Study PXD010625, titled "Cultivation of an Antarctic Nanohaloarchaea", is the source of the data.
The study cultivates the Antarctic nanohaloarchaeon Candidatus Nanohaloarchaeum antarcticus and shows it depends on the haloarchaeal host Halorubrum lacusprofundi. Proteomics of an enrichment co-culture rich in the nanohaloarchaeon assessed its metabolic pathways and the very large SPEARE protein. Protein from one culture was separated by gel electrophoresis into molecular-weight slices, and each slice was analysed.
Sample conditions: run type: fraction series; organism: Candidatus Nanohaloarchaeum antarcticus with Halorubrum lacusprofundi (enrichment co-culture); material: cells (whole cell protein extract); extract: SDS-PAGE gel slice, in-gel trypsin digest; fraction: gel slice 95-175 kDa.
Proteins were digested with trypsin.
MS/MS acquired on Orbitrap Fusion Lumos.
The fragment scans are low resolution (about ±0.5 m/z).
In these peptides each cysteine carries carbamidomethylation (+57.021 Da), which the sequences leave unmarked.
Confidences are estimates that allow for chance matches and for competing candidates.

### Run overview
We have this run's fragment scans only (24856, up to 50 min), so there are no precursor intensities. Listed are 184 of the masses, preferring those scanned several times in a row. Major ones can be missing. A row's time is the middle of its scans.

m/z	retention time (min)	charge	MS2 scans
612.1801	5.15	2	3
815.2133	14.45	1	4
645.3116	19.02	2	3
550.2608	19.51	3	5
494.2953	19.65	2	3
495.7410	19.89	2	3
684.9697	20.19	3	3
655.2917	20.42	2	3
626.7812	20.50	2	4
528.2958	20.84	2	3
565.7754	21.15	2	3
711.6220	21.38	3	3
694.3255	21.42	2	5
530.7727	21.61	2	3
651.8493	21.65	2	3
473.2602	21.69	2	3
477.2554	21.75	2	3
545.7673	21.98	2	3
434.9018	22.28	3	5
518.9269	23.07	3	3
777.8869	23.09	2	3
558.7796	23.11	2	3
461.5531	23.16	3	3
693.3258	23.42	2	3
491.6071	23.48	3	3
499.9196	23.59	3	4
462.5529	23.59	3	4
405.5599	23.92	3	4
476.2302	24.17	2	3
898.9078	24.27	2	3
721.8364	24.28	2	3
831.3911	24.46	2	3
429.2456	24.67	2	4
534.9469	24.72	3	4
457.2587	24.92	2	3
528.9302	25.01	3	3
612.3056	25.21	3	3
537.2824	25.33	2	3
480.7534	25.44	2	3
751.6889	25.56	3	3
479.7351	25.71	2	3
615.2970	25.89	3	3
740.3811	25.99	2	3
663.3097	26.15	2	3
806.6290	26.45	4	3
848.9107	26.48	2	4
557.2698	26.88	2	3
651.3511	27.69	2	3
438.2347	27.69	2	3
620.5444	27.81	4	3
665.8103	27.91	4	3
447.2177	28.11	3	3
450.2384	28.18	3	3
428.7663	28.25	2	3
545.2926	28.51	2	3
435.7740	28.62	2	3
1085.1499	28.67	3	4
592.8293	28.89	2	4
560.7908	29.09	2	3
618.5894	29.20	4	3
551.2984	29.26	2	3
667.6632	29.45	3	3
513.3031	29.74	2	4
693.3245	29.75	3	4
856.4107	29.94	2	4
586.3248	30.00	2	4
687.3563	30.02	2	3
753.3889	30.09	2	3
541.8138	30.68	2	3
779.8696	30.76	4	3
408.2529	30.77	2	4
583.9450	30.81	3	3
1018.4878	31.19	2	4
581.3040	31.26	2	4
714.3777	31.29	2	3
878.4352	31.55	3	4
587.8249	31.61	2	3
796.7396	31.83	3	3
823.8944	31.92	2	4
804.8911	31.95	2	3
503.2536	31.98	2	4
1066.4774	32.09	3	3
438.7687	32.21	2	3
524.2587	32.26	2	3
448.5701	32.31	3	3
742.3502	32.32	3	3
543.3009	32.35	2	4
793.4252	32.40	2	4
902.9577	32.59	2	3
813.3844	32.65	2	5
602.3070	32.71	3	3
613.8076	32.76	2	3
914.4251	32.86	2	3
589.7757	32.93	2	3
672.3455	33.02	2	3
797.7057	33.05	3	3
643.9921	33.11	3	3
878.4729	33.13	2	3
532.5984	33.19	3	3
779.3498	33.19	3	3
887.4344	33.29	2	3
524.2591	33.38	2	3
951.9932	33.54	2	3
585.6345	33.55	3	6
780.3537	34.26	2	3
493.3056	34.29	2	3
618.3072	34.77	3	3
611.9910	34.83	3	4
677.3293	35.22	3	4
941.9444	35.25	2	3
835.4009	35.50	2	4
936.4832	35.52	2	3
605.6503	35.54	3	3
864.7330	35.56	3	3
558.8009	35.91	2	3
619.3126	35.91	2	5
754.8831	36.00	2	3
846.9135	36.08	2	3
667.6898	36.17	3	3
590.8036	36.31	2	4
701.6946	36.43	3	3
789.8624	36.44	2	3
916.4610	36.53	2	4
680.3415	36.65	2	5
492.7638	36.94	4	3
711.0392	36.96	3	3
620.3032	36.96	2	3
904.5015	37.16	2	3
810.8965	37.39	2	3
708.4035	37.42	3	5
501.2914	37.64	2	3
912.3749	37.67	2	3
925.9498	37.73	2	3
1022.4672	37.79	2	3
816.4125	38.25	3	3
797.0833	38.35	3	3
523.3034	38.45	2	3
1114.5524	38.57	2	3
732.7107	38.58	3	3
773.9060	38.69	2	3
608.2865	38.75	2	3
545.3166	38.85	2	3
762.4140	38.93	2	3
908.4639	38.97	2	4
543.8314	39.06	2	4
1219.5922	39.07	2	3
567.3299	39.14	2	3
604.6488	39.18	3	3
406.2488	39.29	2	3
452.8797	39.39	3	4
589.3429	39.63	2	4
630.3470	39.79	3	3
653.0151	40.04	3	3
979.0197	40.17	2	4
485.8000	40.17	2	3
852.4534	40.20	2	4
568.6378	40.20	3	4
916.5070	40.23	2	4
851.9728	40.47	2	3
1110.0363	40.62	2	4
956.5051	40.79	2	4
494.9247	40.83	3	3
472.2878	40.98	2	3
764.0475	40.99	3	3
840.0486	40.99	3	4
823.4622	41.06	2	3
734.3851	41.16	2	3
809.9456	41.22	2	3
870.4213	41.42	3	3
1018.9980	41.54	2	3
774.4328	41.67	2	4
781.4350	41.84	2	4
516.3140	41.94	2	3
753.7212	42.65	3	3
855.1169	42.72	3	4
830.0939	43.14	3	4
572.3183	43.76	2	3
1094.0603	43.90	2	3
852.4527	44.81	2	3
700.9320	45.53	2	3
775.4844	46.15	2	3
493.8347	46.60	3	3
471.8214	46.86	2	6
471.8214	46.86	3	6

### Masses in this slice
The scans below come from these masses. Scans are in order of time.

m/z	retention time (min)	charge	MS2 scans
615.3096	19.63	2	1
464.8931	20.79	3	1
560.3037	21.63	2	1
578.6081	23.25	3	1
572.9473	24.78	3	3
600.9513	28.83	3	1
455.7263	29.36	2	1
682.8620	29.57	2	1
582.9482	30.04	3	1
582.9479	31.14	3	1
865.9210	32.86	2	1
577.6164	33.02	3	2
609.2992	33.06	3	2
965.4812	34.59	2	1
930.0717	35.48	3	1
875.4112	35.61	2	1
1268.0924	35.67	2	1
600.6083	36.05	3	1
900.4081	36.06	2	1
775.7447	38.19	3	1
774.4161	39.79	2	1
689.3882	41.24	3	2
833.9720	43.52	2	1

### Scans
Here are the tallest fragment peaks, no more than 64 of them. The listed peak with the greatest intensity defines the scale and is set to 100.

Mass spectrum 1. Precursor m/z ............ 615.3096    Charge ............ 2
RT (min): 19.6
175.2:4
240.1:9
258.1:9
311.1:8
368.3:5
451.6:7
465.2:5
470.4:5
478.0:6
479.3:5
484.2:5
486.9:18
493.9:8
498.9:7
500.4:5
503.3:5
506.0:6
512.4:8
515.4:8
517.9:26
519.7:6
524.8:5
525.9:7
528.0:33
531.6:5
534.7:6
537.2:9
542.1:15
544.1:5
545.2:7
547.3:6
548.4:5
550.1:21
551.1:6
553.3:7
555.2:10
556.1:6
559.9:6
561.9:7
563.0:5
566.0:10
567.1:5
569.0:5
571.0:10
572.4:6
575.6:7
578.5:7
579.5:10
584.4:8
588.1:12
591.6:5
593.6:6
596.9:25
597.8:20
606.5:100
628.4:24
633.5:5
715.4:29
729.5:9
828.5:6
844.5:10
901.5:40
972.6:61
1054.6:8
Fragment ions:
- y1, 175.2
- b2-18, 240.1
- b2, 258.1
- b3-18, 311.1
- b4-18, 368.3
- y9^2, 486.9
- b6-18, 584.4
- parent-18^2, 606.5
- y5, 628.4
- y6, 715.4
- y7, 844.5
- y8, 901.5
- y9, 972.6
What it could be:
* EQAGESPVKER (almost certain, 99%)

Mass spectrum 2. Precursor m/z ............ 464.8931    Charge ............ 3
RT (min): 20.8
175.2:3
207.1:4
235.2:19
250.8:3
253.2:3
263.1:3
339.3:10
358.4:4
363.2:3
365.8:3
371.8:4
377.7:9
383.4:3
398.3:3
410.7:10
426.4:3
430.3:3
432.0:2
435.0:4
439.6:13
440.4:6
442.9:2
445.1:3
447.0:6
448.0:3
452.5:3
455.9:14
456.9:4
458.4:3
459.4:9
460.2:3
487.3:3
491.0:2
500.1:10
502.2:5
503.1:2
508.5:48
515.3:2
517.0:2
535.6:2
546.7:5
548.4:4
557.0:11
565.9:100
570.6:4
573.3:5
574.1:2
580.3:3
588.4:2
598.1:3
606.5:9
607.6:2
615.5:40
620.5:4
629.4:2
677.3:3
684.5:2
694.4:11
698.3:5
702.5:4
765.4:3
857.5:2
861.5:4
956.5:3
Fragment ions:
- y1, 175.2
- a2, 235.2
- b2, 263.1
- y8^3, 339.3
- y9^3, 377.7
- y10^3, 410.7
- y7^2, 439.6
- y4, 502.2
- y4 M+1, 503.1
- y8^2, 508.5
- b4, 515.3
- y9-18^2, 557.0
- y9^2, 565.9
- y10-18^2, 606.5
- y10^2, 615.5
What it could be:
* YVDHYGRPTER (almost certain, 99%)

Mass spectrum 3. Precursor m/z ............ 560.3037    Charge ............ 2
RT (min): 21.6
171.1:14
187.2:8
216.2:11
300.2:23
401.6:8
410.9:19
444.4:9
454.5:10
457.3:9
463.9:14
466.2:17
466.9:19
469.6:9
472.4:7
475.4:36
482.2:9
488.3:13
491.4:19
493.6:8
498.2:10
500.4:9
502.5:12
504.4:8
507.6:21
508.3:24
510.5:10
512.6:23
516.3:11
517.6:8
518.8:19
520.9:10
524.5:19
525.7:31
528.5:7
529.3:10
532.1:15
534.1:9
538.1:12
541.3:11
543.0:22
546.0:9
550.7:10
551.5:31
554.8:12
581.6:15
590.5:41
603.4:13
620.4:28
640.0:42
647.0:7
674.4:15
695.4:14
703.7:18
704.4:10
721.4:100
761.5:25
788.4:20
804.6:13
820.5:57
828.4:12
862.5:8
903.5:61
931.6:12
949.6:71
Fragment ions:
- b2, 171.1
- b3, 300.2
- y7^2, 410.9
- a5, 472.4
- y8^2, 475.4
- y4, 491.4
- b5, 500.4
- parent-18^2, 551.5
- y5, 620.4
- y6, 721.4
- y7, 820.5
- y8, 949.6
What it could be:
* GIEVTESKTR (almost certain, 99%)

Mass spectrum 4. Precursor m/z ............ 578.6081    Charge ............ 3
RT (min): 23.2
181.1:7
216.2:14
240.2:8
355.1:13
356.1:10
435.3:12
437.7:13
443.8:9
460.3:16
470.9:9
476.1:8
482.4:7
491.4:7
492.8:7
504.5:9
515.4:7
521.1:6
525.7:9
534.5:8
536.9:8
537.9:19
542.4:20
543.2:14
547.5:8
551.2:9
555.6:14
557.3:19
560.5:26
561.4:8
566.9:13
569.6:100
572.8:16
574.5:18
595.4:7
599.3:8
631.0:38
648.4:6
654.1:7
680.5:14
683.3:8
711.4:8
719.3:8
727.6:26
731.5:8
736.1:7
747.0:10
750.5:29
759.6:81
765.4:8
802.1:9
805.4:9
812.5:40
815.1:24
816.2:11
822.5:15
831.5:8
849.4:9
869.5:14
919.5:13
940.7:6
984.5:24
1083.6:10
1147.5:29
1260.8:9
Fragment ions:
- b2, 216.2
- y8^2, 435.3
- y9^2, 492.8
- b10^2, 525.7
- y10^2, 574.5
- y11^2, 631.0
- y12^2, 680.5
- y6, 683.3
- b14^2 or y14-18^2, 750.5
- y14^2, 759.6
- y7, 812.5
- y8, 869.5
- y9, 984.5
- y10, 1147.5
- y11, 1260.8
What it could be:
* SQGTVLYDGEKM[Oxidation]SSSK picked at isotope +1 (almost certain, 99%)

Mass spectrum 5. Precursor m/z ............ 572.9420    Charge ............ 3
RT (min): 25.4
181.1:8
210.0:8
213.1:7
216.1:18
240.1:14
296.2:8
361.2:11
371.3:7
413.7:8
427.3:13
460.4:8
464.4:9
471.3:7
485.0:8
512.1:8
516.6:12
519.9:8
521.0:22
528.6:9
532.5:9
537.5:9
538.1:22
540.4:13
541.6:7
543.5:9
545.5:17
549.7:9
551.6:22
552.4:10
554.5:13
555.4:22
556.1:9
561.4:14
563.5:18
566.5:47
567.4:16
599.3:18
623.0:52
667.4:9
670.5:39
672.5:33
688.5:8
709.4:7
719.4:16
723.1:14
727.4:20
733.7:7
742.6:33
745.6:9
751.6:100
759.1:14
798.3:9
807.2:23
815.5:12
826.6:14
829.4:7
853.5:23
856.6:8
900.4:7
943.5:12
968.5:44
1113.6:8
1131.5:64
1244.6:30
Fragment ions:
- b2, 216.1
- y8^2, 427.3
- y9^2, 485.0
- y10^2, 566.5
- y11^2, 623.0
- y6, 667.4
- y12^2, 672.5
- y13^2, 723.1
- b14^2, 742.6
- y14^2, 751.6
- y15^2, 815.5
- y8, 853.5
- y9, 968.5
- y10-18, 1113.6
- y10, 1131.5
- y11, 1244.6
What it could be:
* SQGTVLYDGEKMSSSK (almost certain, 99%)

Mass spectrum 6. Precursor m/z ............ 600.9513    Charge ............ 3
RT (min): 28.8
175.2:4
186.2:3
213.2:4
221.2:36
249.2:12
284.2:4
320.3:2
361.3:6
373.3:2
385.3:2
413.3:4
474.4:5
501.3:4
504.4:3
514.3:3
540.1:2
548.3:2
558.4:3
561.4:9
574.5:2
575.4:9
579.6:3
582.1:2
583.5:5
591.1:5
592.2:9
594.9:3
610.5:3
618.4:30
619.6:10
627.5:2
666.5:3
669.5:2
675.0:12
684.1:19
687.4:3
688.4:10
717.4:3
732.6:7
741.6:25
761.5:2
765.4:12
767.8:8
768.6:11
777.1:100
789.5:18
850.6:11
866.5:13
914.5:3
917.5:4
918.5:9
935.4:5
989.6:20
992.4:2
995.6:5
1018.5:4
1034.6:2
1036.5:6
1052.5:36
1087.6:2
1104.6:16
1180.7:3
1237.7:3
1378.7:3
Fragment ions:
- y1, 175.2
- a2, 221.2
- b2, 249.2
- b3, 320.3
- y3, 361.3
- y4, 474.4
- y5, 561.4
- b11^2, 592.2
- y6, 618.4
- y13-18^2, 675.0
- y13^2, 684.1
- y14^2, 741.6
- y7, 765.4
- y15^2, 777.1
- y16^2, 850.6
- y8, 866.5
- b9-18, 917.5
- b9, 935.4
- y9, 995.6
- b10-18, 1018.5
- y10-18, 1034.6
- b10, 1036.5
- y10, 1052.5
- y11, 1180.7
- y12, 1237.7
What it could be:
* TFADEGKGETFGSIADR (almost certain, 99%)

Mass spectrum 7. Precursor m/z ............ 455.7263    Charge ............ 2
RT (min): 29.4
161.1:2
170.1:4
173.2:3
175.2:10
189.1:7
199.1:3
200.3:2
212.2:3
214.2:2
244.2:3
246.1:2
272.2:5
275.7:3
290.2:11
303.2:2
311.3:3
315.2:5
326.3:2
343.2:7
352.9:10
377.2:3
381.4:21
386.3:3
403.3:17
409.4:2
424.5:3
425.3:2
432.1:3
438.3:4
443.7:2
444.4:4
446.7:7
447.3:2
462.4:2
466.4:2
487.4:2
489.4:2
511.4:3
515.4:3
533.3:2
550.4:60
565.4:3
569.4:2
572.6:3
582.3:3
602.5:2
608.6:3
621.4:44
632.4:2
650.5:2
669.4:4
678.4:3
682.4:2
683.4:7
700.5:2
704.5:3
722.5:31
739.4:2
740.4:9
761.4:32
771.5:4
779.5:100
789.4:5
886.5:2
Fragment ions:
- a2, 161.1
- y1, 175.2
- b2, 189.1
- b3 or y2, 290.2
- b4-18, 343.2
- y6-18^2, 352.9
- y7-18^2, 381.4
- y3-17, 386.3
- y3, 403.3
- y4-17, 533.3
- y4, 550.4
- y5, 621.4
- y6-18, 704.5
- y6, 722.5
- y7, 779.5
What it could be:
* MGTAFLDR (almost certain, 99%)

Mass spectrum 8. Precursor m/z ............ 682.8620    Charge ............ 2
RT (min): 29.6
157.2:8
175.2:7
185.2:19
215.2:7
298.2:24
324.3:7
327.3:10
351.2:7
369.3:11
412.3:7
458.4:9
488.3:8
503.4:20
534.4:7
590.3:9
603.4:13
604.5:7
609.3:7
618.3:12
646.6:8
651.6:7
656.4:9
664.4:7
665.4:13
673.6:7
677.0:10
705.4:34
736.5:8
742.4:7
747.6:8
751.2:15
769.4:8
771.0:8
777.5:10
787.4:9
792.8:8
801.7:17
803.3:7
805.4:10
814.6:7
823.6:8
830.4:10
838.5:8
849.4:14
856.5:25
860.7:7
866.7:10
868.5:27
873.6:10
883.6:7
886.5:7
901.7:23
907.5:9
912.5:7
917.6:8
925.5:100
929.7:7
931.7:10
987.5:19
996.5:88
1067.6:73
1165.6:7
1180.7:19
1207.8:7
Fragment ions:
- a2 or y1-18, 157.2
- y1, 175.2
- b2, 185.2
- b3, 298.2
- b4-18, 351.2
- b4, 369.3
- a5, 412.3
- y5, 503.4
- y11^2, 534.4
- y6, 618.3
- y7, 705.4
- y8, 868.5
- y9-18, 907.5
- y9, 925.5
- y10, 996.5
- y11, 1067.6
- y12, 1180.7
What it could be:
* ALLAAGYSDGATVR (almost certain, 99%)

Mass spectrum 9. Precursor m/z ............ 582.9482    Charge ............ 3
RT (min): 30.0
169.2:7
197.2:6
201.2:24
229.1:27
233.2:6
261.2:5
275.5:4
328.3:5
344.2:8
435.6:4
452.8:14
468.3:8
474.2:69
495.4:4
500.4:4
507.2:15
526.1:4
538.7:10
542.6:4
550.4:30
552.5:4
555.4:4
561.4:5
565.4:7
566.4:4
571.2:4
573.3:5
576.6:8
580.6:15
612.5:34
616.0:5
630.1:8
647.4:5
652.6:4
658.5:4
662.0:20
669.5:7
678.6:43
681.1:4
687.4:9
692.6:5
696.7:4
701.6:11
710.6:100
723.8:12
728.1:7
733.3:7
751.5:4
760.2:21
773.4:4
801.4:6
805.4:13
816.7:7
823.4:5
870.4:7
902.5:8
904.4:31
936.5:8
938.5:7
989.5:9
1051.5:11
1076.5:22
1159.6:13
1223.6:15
Fragment ions:
- a2, 201.2
- b2, 229.1
- b3, 328.3
- y5^2, 344.2
- y12^3 or b9^2, 474.2
- y8^2, 495.4
- y13^3, 507.2
- y9^2 or y14-18^3, 538.7
- y4, 550.4
- y10^2, 612.5
- y11^2, 662.0
- y5, 687.4
- y12^2, 710.6
- y13^2, 760.2
- y6, 801.4
- y14^2, 816.7
- y7, 902.5
- y8, 989.5
- y9, 1076.5
- y10, 1223.6
What it could be:
* DIVPVM[Oxidation]SSTNHPFMR (almost certain, 99%)

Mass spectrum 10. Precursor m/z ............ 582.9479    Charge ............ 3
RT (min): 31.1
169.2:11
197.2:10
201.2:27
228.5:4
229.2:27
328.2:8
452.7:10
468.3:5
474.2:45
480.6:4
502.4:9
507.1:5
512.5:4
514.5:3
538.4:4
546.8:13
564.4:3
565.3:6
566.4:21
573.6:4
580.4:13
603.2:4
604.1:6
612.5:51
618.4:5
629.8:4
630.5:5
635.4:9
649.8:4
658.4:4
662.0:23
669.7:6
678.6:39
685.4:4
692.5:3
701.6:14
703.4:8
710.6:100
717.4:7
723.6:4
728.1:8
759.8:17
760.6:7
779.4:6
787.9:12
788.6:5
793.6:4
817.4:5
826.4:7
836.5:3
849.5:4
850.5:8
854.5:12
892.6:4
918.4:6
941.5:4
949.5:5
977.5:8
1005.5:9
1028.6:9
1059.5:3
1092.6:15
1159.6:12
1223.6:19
The same precursor as scan 9. A modification may sit on another residue here, which would move the fragments between the two sites. The peaks in common include that scan's b2, b3, y10, y10^2, y11^2, y12^2 and y13^2.
Fragment ions:
- a2, 201.2
- b2, 229.2
- b3, 328.2
- y12^3, 474.2
- y9^2, 546.8
- y4, 566.4
- y10^2, 612.5
- y11^2, 662.0
- y5-18, 685.4
- y12-18^2, 701.6
- y5, 703.4
- y12^2, 710.6
- y13^2, 759.8
- y6, 817.4
- y7, 918.4
- y8, 1005.5
- y9, 1092.6
- y10, 1223.6
What it could be:
* DIVPVMSSTNHPFM[Oxidation]R (almost certain, 99%)

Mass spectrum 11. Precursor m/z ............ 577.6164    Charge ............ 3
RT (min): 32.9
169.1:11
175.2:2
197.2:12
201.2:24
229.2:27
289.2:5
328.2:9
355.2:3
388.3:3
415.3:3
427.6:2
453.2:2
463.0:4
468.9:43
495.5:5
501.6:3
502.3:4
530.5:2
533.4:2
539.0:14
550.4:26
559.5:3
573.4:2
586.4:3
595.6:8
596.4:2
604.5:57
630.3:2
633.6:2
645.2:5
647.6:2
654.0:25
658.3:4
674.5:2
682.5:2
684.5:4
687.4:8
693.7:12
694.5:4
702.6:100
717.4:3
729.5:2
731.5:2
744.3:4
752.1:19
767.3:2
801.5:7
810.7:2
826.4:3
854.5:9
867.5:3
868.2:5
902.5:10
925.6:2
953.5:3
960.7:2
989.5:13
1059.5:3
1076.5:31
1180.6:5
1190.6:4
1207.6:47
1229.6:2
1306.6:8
Compared with scan 10, this peptide measures about 15.99 Da lighter. Recurring here: that scan's b2 and b3. Shifted by that mass: that scan's y4 to 550.4, y5 to 687.4, y6 to 801.5, y7 to 902.5, y8 to 989.5.
Fragment ions:
- y1, 175.2
- a2, 201.2
- b2, 229.2
- y2-17, 289.2
- b3, 328.2
- b8^2, 415.3
- y3, 453.2
- y12^3, 468.9
- y8^2, 495.5
- y9^2, 539.0
- y4, 550.4
- y10^2, 604.5
- y11^2, 654.0
- y5, 687.4
- y12-18^2 or y12-17^2, 693.7
- y12^2, 702.6
- y13^2, 752.1
- y6, 801.5
- y7, 902.5
- y8, 989.5
- y9-17, 1059.5
- y9, 1076.5
- y10-17, 1190.6
- y10, 1207.6
- y11, 1306.6
What it could be:
* DIVPVMSSTNHPFMR (almost certain, 99%)

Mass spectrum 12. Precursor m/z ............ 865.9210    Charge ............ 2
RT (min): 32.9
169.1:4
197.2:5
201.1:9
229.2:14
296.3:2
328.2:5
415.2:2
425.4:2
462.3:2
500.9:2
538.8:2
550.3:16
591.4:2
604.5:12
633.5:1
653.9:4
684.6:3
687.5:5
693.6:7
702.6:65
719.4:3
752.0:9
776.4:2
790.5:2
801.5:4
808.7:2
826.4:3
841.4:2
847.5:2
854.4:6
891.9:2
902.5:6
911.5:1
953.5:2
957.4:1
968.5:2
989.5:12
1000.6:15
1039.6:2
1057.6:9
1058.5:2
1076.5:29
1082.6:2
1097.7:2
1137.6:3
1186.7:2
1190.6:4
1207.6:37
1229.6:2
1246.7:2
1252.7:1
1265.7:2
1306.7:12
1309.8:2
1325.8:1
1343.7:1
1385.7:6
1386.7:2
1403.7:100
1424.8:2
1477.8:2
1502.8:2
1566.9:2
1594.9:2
The same neutral mass as scan 11, in a different charge state and at about the same time. Shared peaks include scan 11's y8, y9, y10, y10^2, y11, y11^2, y12^2 and y13^2.
Fragment ions:
- a2, 201.1
- b2, 229.2
- b3, 328.2
- b4, 425.4
- y4, 550.3
- y10^2, 604.5
- y11^2, 653.9
- y5, 687.5
- y12^2, 702.6
- y13^2, 752.0
- y8, 989.5
- y9, 1076.5
- y10-17, 1190.6
- y10, 1207.6
- y11, 1306.7
- y12-18, 1385.7
- y12, 1403.7
- y13, 1502.8
What it could be:
* DIVPVMSSTNHPFMR (almost certain, 99%)

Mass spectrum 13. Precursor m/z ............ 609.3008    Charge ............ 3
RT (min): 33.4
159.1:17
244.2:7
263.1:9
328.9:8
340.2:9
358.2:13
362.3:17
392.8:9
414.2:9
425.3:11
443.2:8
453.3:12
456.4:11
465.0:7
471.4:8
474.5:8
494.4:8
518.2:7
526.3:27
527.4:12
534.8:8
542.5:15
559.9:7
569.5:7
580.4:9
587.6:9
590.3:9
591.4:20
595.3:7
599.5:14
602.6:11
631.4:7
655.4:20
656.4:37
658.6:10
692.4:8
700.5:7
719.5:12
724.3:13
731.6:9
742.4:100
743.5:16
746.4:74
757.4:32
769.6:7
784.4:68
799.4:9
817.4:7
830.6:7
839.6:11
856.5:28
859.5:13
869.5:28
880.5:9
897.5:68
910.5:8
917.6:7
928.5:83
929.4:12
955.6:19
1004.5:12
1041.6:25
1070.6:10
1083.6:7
Fragment ions:
- imm W, 159.1
- b6^2, 328.9
- b7^2, 392.8
- b4, 414.2
- y3, 425.3
- y7^2, 465.0
- y4, 526.3
- b9^2, 542.5
- y14^3, 590.3
- y5, 655.4
- b6, 656.4
- y6, 742.4
- y6 M+1, 743.5
- b7, 784.4
- b8-17, 880.5
- b8, 897.5
- y7-18, 910.5
- y7, 928.5
- y7 M+1, 929.4
- y8, 1041.6
- b9, 1083.6
What it could be:
* GRAELEQLWSETSYR picked at isotope +1 (almost certain, 99%)

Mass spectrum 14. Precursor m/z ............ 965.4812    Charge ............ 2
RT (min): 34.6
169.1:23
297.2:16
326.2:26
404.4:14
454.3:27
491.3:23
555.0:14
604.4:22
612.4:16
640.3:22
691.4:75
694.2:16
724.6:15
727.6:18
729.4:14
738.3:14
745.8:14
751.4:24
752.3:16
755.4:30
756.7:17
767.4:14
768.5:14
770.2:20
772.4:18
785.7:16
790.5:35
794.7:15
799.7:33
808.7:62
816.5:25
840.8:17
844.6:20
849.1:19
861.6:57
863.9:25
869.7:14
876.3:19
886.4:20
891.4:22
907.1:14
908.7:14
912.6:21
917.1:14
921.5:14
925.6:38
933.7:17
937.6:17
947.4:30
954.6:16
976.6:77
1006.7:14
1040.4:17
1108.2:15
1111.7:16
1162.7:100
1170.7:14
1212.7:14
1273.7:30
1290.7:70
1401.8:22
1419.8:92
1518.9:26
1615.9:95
Fragment ions:
- b2-18, 169.1
- b3-18, 297.2
- y4, 404.4
- y5, 491.3
- y6, 604.4
- a6, 612.4
- b6, 640.3
- y7, 691.4
- b7-17, 751.4
- y8, 790.5
- y15-18^2, 799.7
- y15^2, 808.7
- y9-17, 844.6
- y9, 861.6
- b8-17, 937.6
- b8, 954.6
- y10, 976.6
- y11, 1162.7
- y12-17, 1273.7
- y12, 1290.7
- y13, 1419.8
- y14, 1518.9
- y15, 1615.9
What it could be:
* EGQPVEQWDAVSLSSVAK (almost certain, 99%)

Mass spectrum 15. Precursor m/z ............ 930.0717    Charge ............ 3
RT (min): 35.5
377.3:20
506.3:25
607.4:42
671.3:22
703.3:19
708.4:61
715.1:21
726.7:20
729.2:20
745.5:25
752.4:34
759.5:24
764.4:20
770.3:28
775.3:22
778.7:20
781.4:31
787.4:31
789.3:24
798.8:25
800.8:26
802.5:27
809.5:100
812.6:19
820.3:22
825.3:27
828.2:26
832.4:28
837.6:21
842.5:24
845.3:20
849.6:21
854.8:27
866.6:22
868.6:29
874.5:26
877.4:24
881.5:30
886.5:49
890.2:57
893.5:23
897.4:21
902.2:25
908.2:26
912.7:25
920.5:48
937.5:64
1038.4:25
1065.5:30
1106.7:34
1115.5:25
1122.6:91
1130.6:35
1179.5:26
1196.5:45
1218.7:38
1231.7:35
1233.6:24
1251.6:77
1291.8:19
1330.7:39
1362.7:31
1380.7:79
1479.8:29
Fragment ions:
- y3, 377.3
- y4, 506.3
- y5, 607.4
- y6, 708.4
- a7, 759.5
- b7-17, 770.3
- b7, 787.4
- y7, 809.5
- y15^2, 854.8
- y8, 937.5
- y9, 1065.5
- y10, 1122.6
- b10-17, 1179.5
- b10, 1196.5
- y11-18, 1233.6
- y11, 1251.6
- y12, 1380.7
- y13, 1479.8
What it could be:
* SAWANQEYMDLVEEGQQTTTESDR (almost certain, 99%)

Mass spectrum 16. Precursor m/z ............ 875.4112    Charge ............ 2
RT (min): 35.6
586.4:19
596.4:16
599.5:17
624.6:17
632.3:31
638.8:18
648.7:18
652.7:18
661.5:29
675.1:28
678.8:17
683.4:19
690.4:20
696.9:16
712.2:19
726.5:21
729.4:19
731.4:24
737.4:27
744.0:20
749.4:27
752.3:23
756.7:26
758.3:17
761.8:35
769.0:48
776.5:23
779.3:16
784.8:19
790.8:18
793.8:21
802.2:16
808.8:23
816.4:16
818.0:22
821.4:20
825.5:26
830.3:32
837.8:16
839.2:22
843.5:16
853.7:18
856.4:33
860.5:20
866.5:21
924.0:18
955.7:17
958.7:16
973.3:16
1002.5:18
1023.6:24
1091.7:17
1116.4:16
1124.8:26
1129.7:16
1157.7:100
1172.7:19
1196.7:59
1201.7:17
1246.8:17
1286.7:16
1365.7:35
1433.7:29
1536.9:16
Fragment ions:
- y6, 632.3
- a5, 661.5
- y7, 731.4
- y8, 860.5
- y11, 1157.7
- y12, 1286.7
- y13, 1433.7
What it could be:
* WEFEPTVEVGDEVGR picked at isotope +1 (more likely than not, 75%)

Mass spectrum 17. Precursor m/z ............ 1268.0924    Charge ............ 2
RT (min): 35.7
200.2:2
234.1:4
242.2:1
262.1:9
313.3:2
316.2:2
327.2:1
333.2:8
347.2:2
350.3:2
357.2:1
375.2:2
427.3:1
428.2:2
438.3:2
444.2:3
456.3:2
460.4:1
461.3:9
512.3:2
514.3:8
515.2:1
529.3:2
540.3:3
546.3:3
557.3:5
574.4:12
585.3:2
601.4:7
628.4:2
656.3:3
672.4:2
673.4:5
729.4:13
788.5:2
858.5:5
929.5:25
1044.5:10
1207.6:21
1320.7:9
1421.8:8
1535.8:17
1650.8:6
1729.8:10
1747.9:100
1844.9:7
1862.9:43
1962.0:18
Fragment ions:
- a2, 234.1
- b2, 262.1
- b3-17, 316.2
- b3, 333.2
- b4-17, 444.2
- b4, 461.3
- y5, 514.3
- y5 M+1, 515.2
- a5, 546.3
- b5-17, 557.3
- b5, 574.4
- y6, 601.4
- b6-17, 656.3
- y7, 672.4
- b6, 673.4
- y8, 729.4
- b7, 788.5
- y9, 858.5
- y10, 929.5
- y11, 1044.5
- y12, 1207.6
- y13, 1320.7
- y14, 1421.8
- y15, 1535.8
- y16, 1650.8
- y17-18, 1729.8
- y17, 1747.9
- y18-18, 1844.9
- y18, 1862.9
- y19, 1962.0
What it could be:
* NFAQLVDPDNTIYDAEGASPNGAR (almost certain, 99%)

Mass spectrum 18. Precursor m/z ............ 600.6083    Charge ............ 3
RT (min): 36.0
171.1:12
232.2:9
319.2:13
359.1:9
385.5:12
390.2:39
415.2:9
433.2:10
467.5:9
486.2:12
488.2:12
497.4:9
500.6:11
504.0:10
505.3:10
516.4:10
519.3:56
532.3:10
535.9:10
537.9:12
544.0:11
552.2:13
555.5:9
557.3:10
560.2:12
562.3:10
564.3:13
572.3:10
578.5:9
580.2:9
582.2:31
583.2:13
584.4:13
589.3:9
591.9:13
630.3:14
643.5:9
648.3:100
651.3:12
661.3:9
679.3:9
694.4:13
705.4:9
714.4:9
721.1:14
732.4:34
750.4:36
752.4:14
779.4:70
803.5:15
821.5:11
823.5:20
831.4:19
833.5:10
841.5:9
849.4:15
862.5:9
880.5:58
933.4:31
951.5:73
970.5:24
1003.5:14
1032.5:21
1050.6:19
Fragment ions:
- b2, 171.1
- y2, 232.2
- y3, 319.2
- y4, 390.2
- b5, 488.2
- y5, 519.3
- y6-18, 630.3
- y6, 648.3
- y13^2, 714.4
- b14-18^2 or b7-18, 732.4
- b7, 750.4
- y7, 779.4
- b8-18, 831.4
- b8, 849.4
- y8, 880.5
- y9, 951.5
- b10-18, 1003.5
- y10, 1050.6
What it could be:
* AVTTDDFVATMEEASGR (almost certain, 99%)

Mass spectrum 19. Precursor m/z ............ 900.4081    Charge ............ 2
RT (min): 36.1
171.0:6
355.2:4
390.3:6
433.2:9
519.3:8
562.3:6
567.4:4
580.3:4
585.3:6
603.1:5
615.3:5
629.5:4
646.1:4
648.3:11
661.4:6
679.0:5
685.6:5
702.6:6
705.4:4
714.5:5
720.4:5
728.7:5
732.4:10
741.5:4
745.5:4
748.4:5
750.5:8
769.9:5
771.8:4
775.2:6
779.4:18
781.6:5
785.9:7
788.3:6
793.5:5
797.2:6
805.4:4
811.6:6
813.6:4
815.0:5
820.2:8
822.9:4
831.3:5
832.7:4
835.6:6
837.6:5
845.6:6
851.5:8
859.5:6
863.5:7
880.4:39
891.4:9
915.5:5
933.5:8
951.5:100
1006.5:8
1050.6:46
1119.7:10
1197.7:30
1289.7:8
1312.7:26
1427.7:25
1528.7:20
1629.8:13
The same neutral mass as scan 18, in a different charge state and at about the same time. Recurring here: scan 18's y4, y5, y6, y7, y8, y9, y10 and y13^2.
Fragment ions:
- b4-18, 355.2
- y4, 390.3
- y5, 519.3
- b6-18, 585.3
- y6, 648.3
- y13^2, 714.5
- b7-18, 732.4
- b7, 750.5
- y7, 779.4
- y8, 880.4
- parent-18^2, 891.4
- y9-18, 933.5
- y9, 951.5
- y10, 1050.6
- y11, 1197.7
- y12, 1312.7
- y13, 1427.7
- y14, 1528.7
- y15, 1629.8
What it could be:
* AVTTDDFVATMEEASGR (almost certain, 99%)

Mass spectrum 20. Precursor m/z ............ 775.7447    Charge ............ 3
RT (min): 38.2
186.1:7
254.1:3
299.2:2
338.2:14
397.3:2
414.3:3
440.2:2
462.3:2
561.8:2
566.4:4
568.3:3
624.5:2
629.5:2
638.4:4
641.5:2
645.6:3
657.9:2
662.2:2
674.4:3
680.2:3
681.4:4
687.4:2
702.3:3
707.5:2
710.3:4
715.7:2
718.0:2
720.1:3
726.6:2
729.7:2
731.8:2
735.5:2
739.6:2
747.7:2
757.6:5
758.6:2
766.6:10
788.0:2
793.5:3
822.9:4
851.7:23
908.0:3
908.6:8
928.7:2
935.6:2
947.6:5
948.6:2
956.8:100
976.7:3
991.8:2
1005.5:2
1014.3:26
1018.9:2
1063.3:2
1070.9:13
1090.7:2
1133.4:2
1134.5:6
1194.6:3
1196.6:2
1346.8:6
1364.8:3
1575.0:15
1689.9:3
Fragment ions:
- b2, 186.1
- b3, 299.2
- y2, 338.2
- b4, 414.3
- y4, 566.4
- y16^3, 638.4
- y11^2, 710.3
- y12-18^2, 757.6
- y12^2, 766.6
- y14^2, 851.7
- y15^2, 908.0
- y16-18^2, 947.6
- y16^2, 956.8
- y17^2, 1014.3
- y18^2, 1070.9
- y9, 1134.5
What it could be:
* ANLDPLGLLQRPEVQDLDYR (almost certain, 99%)

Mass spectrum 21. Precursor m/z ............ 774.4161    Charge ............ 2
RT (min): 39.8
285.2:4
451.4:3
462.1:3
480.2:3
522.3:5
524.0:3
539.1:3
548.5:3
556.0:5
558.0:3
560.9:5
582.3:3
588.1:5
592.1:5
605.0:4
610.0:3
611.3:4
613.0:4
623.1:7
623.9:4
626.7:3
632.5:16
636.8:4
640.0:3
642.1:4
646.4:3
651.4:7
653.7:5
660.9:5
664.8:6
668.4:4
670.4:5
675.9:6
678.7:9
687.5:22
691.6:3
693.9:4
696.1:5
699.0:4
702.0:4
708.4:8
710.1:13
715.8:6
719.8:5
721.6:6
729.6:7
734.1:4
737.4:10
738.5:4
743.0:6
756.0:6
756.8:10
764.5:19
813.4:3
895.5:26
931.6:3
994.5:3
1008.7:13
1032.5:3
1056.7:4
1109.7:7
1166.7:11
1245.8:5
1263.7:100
Fragment ions:
- b3, 285.2
- y3, 451.4
- y11^2, 632.5
- y5, 651.4
- y12-18^2, 687.5
- y6, 764.5
- y7, 895.5
- y8, 1008.7
- y9, 1109.7
- y10, 1166.7
- y11-18, 1245.8
- y11, 1263.7
What it could be:
* GVQPGTLMLEAIYR (almost certain, 99%)

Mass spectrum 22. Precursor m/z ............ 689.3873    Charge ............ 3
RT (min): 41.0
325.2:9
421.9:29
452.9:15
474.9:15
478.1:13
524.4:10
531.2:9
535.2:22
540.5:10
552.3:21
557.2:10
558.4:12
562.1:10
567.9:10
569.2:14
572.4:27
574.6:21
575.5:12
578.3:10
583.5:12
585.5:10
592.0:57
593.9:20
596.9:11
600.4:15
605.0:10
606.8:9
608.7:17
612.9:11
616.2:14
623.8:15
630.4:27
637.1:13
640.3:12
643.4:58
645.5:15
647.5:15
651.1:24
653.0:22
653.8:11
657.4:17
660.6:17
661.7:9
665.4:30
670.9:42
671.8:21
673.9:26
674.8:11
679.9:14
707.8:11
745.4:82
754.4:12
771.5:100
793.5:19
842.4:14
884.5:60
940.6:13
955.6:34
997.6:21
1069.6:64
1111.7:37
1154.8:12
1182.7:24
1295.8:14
Fragment ions:
- b7^2, 421.9
- b4, 531.2
- b9^2, 535.2
- y5, 572.4
- b10^2, 592.0
- y11^2, 612.9
- b5, 630.4
- y6, 643.4
- b6, 745.4
- y7, 771.5
- b7, 842.4
- y8, 884.5
- b8 or y17^2, 955.6
- y9, 997.6
- b9, 1069.6
- y10, 1111.7
- b10, 1182.7
- b11, 1295.8
What it could be:
* RNPYVDPLNLLQANLLGR (almost certain, 99%)

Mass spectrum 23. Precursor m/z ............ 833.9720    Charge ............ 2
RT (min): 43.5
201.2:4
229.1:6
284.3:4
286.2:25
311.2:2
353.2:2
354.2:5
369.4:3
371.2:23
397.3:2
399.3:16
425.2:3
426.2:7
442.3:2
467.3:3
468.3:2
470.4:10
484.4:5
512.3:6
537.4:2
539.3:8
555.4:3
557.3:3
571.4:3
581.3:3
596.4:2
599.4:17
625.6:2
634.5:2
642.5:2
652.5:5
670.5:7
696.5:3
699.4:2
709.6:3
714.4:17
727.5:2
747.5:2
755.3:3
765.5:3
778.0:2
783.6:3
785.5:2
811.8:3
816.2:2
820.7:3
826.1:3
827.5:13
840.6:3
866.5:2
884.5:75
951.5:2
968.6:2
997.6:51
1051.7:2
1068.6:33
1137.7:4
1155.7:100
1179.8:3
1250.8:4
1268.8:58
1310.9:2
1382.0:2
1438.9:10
Fragment ions:
- a2, 201.2
- b2, 229.1
- b3, 286.2
- y3-18, 353.2
- y3-17, 354.2
- y3, 371.2
- b4, 399.3
- y4, 470.4
- a5, 484.4
- b5, 512.3
- a6, 571.4
- y5 or b6, 599.4
- a7, 642.5
- b7-18, 652.5
- b7, 670.5
- y6-18, 696.5
- y6, 714.4
- b8-18, 765.5
- b8, 783.6
- y7, 827.5
- b9, 840.6
- y8-18, 866.5
- y8, 884.5
- y9, 997.6
- y10, 1068.6
- y11-18, 1137.7
- y11, 1155.7
- y12-18, 1250.8
- y12, 1268.8
- y14, 1438.9
What it could be:
* DIGLLSALGIDEVPVR (almost certain, 99%)

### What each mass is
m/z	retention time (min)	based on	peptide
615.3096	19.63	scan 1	EQAGESPVKER
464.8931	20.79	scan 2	YVDHYGRPTER
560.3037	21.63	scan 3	GIEVTESKTR
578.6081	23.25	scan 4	SQGTVLYDGEKM[Oxidation]SSSK picked at isotope +1
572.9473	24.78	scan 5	SQGTVLYDGEKMSSSK
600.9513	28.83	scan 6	TFADEGKGETFGSIADR
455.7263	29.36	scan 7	MGTAFLDR
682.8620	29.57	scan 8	ALLAAGYSDGATVR
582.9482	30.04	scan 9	DIVPVM[Oxidation]SSTNHPFMR
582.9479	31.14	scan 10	DIVPVMSSTNHPFM[Oxidation]R
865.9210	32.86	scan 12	DIVPVMSSTNHPFMR
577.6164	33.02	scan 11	DIVPVMSSTNHPFMR
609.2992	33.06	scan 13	GRAELEQLWSETSYR picked at isotope +1
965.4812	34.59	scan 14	EGQPVEQWDAVSLSSVAK
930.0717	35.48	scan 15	SAWANQEYMDLVEEGQQTTTESDR
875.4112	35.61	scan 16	WEFEPTVEVGDEVGR picked at isotope +1 (uncertain)
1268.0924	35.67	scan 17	NFAQLVDPDNTIYDAEGASPNGAR
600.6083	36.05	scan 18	AVTTDDFVATMEEASGR
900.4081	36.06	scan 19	AVTTDDFVATMEEASGR
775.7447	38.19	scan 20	ANLDPLGLLQRPEVQDLDYR
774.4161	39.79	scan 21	GVQPGTLMLEAIYR
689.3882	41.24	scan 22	RNPYVDPLNLLQANLLGR
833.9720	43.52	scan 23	DIGLLSALGIDEVPVR